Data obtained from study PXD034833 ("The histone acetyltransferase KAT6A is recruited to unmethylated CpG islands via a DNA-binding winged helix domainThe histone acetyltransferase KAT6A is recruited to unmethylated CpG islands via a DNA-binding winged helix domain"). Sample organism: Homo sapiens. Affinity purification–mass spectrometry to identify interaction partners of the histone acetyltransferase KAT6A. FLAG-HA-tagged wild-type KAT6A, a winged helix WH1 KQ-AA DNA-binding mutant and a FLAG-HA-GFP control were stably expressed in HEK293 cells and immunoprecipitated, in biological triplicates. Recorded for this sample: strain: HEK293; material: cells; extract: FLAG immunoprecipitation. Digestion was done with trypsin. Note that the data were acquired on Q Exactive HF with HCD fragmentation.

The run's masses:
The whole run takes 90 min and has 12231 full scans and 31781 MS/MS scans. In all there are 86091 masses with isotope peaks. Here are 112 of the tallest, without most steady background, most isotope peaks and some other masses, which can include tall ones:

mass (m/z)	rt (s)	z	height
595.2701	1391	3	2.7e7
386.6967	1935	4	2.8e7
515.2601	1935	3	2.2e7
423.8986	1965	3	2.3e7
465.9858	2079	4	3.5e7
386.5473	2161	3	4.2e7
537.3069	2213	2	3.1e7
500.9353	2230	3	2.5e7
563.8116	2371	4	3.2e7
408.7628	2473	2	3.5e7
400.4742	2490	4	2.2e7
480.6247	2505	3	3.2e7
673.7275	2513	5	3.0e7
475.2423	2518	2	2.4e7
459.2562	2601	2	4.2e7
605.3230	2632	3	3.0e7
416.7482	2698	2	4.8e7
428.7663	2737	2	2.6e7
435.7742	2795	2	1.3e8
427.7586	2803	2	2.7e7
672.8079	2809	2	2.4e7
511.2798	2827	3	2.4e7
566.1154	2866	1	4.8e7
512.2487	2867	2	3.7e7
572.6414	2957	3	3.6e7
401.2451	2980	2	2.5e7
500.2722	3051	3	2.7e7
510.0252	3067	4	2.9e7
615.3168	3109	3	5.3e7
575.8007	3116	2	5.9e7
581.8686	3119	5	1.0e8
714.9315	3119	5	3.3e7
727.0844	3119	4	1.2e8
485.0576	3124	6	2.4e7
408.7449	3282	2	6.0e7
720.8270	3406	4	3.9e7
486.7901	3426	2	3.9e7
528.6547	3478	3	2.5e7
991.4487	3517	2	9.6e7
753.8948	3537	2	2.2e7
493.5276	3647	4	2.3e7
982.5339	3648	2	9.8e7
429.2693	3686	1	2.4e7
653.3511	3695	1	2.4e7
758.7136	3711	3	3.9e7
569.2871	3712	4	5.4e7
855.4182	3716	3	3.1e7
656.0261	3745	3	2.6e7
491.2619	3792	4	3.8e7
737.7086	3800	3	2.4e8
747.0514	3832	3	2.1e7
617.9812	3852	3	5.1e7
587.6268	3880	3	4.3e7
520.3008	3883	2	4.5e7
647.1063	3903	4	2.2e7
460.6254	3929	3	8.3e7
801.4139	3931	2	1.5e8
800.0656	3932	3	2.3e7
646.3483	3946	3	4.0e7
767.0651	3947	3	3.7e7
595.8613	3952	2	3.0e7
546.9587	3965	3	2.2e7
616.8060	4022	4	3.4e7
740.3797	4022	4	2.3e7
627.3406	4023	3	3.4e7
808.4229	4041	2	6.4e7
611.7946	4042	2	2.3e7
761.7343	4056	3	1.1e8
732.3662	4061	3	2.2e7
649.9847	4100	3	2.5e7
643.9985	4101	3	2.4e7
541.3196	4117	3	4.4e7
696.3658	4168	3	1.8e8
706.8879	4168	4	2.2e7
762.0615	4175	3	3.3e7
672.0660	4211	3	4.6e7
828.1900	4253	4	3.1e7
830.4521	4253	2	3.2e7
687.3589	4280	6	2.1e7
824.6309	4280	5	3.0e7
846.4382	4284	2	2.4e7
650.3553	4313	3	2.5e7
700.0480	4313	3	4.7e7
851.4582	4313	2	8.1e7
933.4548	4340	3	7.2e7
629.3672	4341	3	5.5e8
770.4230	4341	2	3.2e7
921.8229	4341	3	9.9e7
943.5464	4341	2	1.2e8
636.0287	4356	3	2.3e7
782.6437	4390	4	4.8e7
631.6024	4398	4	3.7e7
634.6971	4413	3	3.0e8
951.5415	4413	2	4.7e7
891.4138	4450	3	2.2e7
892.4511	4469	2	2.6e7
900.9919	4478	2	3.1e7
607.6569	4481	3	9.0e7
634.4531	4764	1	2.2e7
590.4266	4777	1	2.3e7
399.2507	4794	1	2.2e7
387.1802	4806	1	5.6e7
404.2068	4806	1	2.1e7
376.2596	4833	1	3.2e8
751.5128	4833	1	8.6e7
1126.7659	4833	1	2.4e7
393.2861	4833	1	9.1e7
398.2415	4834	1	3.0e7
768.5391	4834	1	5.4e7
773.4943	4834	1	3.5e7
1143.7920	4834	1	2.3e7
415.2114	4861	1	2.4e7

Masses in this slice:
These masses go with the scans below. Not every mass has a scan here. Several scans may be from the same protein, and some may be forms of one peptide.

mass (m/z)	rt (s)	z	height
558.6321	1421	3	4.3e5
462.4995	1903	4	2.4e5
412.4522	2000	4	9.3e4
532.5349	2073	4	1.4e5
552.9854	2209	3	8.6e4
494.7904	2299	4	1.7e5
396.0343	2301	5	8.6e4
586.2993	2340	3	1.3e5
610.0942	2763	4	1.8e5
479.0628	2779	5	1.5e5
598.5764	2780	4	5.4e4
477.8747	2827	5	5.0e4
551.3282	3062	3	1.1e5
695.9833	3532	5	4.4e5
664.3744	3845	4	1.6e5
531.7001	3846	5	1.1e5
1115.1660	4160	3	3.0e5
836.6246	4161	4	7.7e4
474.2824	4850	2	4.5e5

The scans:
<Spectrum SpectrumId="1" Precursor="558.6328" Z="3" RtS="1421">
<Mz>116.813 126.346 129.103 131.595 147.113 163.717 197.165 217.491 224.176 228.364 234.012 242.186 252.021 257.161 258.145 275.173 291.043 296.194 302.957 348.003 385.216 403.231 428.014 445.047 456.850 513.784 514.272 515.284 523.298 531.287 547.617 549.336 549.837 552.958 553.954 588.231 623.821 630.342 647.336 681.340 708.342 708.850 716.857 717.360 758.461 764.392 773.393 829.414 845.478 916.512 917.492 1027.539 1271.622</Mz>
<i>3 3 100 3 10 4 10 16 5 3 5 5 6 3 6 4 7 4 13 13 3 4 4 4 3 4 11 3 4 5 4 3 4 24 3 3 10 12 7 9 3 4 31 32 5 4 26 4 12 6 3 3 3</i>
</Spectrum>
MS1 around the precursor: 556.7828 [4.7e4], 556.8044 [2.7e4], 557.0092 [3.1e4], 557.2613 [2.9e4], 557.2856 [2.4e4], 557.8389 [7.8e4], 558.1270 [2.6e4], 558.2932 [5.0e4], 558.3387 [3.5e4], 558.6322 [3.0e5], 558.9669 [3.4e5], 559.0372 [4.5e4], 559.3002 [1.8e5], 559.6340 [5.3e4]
Plausible peptides:
  KLADSDQASKVQQQK [99%]
Explained peaks:
* 129.103 = y1-H2O
* 717.360 = y13^2 13C
* 716.857 = y13^2
* 773.393 = y14^2
* 552.958 = parent-NH3^3
* 845.478 = y7
* 514.272 = y4-NH3
* 147.113 = y1
* 623.821 = y11^2
* 681.340 = y12^2
* 916.512 = y8
* 258.145 = b5^2
* 531.287 = y4
* 758.461 = y6
* 242.186 = b2
* 224.176 = b2-H2O
* 275.173 = y2
* 708.850 = y13-NH3^2 13C
* 829.414 = b8
* 403.231 = y3
* 513.784 = y9-H2O^2
* 296.194 = b3-NH3
* 764.392 = b14^2
* 708.342 = y13-NH3^2
* 515.284 = b5
* 1027.539 = y9-NH3
* 257.161 = y2-H2O

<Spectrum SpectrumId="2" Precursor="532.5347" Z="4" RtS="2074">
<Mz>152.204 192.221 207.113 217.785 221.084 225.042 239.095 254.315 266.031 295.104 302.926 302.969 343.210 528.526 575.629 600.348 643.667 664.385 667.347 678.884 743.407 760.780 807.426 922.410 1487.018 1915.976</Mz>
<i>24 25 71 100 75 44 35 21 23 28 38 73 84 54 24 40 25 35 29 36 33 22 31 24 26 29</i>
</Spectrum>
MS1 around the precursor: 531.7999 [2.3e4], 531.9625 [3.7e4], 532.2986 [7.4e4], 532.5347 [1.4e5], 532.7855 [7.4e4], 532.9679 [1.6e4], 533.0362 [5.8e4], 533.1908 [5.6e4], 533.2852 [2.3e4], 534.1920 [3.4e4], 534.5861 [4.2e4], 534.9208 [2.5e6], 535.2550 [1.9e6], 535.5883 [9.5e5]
Plausible peptides:
  KAGEQQETASRELVKEPAR [90%]
Explained peaks:
* 343.210 = y3
* 600.348 = y5
* 678.884 = y12^2
* 743.407 = y13^2

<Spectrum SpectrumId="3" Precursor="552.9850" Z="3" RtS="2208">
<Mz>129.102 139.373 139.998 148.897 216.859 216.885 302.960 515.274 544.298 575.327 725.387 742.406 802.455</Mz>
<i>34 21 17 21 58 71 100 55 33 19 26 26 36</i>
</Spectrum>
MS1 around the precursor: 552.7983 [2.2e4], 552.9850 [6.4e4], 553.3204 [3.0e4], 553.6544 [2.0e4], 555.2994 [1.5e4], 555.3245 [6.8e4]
Plausible peptides:
  KKEEQVIQVWNKK [90%]
Explained peaks:
* 515.274 = b4
* 802.455 = y6
* 129.102 = b2^2
* 725.387 = b6-NH3
* 742.406 = b6
* 575.327 = y4

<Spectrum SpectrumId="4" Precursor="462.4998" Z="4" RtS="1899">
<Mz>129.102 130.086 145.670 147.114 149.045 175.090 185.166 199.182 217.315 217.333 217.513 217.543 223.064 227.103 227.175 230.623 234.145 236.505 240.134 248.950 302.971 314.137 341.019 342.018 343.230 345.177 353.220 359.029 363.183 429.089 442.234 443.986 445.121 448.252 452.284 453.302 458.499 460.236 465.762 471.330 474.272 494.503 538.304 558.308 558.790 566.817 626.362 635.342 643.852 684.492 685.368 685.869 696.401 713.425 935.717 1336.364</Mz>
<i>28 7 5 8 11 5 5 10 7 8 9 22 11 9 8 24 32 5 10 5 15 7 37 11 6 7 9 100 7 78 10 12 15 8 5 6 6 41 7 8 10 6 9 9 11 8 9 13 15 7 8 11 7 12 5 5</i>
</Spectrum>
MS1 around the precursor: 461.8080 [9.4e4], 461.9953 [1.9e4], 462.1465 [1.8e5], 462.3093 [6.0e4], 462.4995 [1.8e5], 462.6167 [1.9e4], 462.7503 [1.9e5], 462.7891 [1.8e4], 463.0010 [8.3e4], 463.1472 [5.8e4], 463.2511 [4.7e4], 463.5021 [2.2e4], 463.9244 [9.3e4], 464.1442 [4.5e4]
Plausible peptides:
  KRVSLEPHQGPGTPESK [99%]
Explained peaks:
* 460.236 = y4
* 234.145 = y2
* 129.102 = y1-H2O
* 230.623 = y4^2
* 643.852 = b12^2
* 635.342 = b12-NH3^2
* 713.425 = b6
* 685.869 = b13-NH3^2
* 474.272 = b8^2
* 442.234 = y4-H2O
* 558.308 = b10-NH3^2
* 538.304 = b9^2
* 147.114 = y1
* 685.368 = b13-H2O^2
* 566.817 = b10^2
* 345.177 = y3-H2O
* 363.183 = y3
* 314.137 = internal PES
* 696.401 = b6-NH3
* 465.762 = b8-NH3^2
* 130.086 = y1-NH3
* 453.302 = b4-H2O

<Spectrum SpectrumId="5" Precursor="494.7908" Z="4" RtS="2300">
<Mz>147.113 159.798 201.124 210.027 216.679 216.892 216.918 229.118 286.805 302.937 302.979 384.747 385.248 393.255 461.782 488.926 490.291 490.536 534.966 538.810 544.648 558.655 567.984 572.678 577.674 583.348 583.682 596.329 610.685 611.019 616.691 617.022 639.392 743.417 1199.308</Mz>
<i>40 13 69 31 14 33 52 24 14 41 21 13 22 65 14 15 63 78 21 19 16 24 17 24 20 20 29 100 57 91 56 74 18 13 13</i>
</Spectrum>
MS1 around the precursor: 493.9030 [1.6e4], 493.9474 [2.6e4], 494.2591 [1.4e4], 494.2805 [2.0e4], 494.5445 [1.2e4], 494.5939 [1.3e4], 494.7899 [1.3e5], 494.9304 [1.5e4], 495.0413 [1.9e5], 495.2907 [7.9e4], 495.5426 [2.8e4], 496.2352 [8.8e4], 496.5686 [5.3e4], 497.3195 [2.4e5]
Plausible peptides:
  DLVIERPRPDSRPAVKK [90%]
Explained peaks:
* 596.329 = b10^2
* 611.019 = b16^3 13C
* 490.536 = parent-NH3^4
* 201.124 = a2
* 393.255 = y7^2
* 490.291 = b8^2
* 610.685 = b16^3
* 147.113 = y1
* 583.682 = y15^3 13C
* 229.118 = b2
* 534.966 = b14^3
* 583.348 = y15^3
* 538.810 = b9^2
* 567.984 = b15^3

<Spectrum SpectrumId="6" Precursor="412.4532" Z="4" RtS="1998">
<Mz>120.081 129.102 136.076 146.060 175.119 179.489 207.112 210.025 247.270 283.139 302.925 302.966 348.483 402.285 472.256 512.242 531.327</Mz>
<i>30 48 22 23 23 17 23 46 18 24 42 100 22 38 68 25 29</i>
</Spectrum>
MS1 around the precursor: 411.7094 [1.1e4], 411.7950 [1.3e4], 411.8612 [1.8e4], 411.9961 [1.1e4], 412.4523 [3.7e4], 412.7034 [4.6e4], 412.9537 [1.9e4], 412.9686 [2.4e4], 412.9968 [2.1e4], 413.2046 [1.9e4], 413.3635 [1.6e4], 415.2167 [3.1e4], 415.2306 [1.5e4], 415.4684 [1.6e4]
Plausible peptides: no peptide assigned

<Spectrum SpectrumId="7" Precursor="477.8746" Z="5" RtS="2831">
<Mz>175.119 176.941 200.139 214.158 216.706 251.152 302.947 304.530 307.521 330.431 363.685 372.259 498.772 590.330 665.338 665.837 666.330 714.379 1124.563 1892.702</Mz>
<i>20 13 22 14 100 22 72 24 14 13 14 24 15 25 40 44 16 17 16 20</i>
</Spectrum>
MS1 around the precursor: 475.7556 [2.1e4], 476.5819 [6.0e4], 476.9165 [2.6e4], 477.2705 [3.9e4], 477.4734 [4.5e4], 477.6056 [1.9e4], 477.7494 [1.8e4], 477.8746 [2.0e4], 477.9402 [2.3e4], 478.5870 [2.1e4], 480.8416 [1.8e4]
Plausible peptides: none found

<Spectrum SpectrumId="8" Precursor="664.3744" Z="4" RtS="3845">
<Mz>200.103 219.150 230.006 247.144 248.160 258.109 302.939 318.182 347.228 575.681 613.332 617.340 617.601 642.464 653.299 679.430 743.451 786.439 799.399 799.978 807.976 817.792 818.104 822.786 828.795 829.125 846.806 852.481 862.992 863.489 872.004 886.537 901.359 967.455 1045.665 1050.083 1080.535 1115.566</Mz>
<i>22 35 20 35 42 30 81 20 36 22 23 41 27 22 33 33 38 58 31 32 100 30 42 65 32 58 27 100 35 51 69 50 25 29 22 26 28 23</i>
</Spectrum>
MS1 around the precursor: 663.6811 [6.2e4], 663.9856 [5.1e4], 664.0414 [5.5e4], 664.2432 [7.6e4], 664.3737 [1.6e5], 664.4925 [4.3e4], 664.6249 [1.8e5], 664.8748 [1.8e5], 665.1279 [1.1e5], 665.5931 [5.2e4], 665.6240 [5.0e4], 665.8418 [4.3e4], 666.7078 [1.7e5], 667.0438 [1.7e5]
Plausible peptides:
  VAQEKDQLQEQLQALKESLKVTK [99%]
Explained peaks:
* 807.976 = y14^2
* 852.481 = y22^3
* 872.004 = y15^2
* 829.125 = y21^3 13C
* 863.489 = y15-NH3^2
* 248.160 = y2
* 743.451 = y13^2
* 347.228 = y3
* 862.992 = y15-H2O^2
* 679.430 = y12^2
* 828.795 = y21^3
* 799.399 = b7
* 258.109 = internal QE
* 1050.083 = y18^2
* 1045.665 = y9
* 200.103 = internal AQ

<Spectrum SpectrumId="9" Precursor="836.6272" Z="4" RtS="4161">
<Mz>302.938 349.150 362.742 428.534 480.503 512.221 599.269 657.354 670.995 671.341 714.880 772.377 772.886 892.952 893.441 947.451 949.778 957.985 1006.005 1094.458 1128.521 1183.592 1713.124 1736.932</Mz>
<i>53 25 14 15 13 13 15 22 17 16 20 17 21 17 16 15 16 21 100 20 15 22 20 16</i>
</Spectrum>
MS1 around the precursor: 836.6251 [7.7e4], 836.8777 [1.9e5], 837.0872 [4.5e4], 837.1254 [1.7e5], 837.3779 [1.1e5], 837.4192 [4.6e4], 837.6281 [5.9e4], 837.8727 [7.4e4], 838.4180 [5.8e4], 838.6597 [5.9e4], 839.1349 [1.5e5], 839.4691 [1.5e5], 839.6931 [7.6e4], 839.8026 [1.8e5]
Plausible peptides:
  NSFYMGTC[+57.0215]QDEPEQLDDWNRIAELQQR [90%]
Explained peaks:
* 1006.005 = y16^2
* 349.150 = b3
* 657.354 = y10^2
* 714.880 = y11^2
* 772.377 = y12^2
* 670.995 = y16^3
* 892.952 = y14^2
* 512.221 = b4

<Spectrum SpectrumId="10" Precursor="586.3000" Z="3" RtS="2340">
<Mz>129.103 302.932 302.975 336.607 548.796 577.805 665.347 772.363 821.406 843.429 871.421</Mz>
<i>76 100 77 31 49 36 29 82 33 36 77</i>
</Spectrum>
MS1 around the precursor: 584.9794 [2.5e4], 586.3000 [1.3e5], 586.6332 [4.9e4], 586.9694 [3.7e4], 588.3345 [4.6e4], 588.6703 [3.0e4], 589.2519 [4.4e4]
Plausible peptides:
  SRSPESQVIGENTKQP [90%]
Explained peaks:
* 772.363 = b7
* 871.421 = b8
* 548.796 = y10-NH3^2
* 843.429 = a8
* 821.406 = b15^2
* 665.347 = y12^2

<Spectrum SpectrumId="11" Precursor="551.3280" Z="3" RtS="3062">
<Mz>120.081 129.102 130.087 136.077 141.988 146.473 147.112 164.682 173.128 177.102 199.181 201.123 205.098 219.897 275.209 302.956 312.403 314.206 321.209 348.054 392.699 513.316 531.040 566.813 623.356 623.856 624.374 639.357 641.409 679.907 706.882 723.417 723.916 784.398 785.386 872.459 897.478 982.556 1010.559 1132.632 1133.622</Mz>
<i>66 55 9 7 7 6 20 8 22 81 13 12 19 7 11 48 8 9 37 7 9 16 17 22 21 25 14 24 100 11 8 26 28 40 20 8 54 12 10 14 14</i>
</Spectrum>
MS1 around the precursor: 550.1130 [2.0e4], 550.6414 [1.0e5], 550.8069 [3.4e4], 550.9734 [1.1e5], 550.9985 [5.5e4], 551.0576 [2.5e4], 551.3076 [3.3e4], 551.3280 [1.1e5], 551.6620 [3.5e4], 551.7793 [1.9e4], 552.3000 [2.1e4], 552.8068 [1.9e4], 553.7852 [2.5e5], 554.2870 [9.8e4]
Plausible peptides:
  AQRELGELIPLRQK via the M+1 peak [85%]
Explained peaks:
* 641.409 = y5
* 129.102 = y1-H2O
* 897.478 = b8
* 784.398 = b7
* 321.209 = y5^2
* 147.112 = y1
* 624.374 = y5-NH3
* 679.907 = b12-H2O^2
* 1010.559 = b9
* 392.699 = b7^2
* 130.087 = y1-NH3

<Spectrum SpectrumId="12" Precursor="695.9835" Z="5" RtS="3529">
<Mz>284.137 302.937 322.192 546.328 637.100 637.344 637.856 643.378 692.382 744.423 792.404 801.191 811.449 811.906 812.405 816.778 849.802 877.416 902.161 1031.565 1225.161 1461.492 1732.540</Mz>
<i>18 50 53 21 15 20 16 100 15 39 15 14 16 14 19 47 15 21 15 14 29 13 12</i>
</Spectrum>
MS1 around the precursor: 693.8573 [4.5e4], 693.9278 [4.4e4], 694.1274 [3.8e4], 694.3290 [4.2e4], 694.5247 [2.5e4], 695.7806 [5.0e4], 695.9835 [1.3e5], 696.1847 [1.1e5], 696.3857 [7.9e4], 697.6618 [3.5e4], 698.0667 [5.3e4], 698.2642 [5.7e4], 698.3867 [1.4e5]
Plausible peptides: unknown

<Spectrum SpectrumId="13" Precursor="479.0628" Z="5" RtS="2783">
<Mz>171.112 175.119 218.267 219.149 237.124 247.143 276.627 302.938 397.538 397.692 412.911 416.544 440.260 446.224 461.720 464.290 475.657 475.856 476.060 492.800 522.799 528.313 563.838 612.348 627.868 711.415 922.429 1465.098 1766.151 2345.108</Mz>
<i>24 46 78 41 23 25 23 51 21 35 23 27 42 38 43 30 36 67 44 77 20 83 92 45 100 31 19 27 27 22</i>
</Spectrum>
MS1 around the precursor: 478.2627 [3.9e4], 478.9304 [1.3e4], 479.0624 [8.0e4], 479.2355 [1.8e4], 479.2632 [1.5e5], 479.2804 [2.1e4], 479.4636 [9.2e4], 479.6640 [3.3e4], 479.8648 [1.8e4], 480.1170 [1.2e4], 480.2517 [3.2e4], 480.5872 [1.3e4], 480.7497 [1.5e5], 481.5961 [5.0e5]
Plausible peptides:
  HREELEQSKQAAGGLRAELLR [90%]
Explained peaks:
* 627.868 = y12^2
* 563.838 = y11^2
* 528.313 = y10^2
* 492.800 = y9^2
* 475.856 = parent-NH3^5 13C
* 175.119 = y1
* 476.060 = parent-NH3^5 13C2
* 461.720 = b7^2
* 446.224 = b11^3
* 475.657 = parent-NH3^5
* 397.692 = b6^2
* 464.290 = y8^2
* 171.112 = internal GL
* 276.627 = b4^2
* 922.429 = b7

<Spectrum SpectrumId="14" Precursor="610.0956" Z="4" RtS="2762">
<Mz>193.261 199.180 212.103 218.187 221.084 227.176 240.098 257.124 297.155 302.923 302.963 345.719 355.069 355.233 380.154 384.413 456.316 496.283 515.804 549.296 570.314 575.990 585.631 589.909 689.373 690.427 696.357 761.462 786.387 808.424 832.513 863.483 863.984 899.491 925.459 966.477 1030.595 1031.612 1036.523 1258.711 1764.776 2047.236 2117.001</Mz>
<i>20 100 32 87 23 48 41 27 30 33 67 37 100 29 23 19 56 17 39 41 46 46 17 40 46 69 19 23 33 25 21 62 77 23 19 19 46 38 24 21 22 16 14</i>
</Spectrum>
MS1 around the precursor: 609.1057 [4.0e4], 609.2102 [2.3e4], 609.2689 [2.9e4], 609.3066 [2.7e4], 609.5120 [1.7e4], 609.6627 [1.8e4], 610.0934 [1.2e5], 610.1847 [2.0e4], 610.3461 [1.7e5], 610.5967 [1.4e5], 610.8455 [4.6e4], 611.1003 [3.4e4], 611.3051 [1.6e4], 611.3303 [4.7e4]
Plausible peptides:
  LLQQGTAPAQAKAEPTAAPHPVLK [90%]
Explained peaks:
* 199.180 = a2
* 863.984 = y17^2 13C
* 690.427 = y6
* 863.483 = y17^2
* 456.316 = y4
* 227.176 = b2
* 575.990 = y17^3
* 1030.595 = y10
* 515.804 = y10^2
* 345.719 = y6^2
* 297.155 = internal PAQ
* 355.233 = b3
* 761.462 = y7
* 496.283 = internal PAQAK

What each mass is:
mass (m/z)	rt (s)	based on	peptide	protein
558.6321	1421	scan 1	KLADSDQASKVQQQK	NUMA1
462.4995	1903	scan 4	KRVSLEPHQGPGTPESK	NUMA1
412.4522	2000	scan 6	no label	-
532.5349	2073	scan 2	KAGEQQETASRELVKEPAR	NUMA1
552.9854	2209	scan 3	KKEEQVIQVWNKK	PRRC2C
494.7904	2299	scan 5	DLVIERPRPDSRPAVKK	PRRC2C
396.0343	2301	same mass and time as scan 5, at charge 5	DLVIERPRPDSRPAVKK	PRRC2C
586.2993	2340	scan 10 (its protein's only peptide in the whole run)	SRSPESQVIGENTKQP	ZRANB2 (rests on one peptide)
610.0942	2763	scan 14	LLQQGTAPAQAKAEPTAAPHPVLK	GATAD2A
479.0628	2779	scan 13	HREELEQSKQAAGGLRAELLR	NUMA1
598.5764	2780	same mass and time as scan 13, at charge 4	HREELEQSKQAAGGLRAELLR	NUMA1
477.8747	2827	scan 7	no label	-
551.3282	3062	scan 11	AQRELGELIPLRQK via the M+1 peak	NUMA1
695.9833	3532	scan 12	no label	-
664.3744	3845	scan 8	VAQEKDQLQEQLQALKESLKVTK	NUMA1
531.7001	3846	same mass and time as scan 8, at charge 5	VAQEKDQLQEQLQALKESLKVTK	NUMA1
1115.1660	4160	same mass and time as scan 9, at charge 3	NSFYMGTC[+57.0215]QDEPEQLDDWNRIAELQQR	NUMA1
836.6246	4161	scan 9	NSFYMGTC[+57.0215]QDEPEQLDDWNRIAELQQR	NUMA1
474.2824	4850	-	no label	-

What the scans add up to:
- Scans 1, 2, 4, 8, 9, 11 and 13: 7 peptides of Nuclear mitotic apparatus protein 1 (NUMA1, Q14980). These scans cover residues 693-715, 925-943, 1381-1415, 1557-1571, 1900-1926 and 1988-2004 of its 2115 residues.
- Scans 3 and 5: 2 peptides of Protein PRRC2C (PRRC2C, Q9Y520). These scans cover residues 1145-1161 and 1700-1712 of its 2896 residues.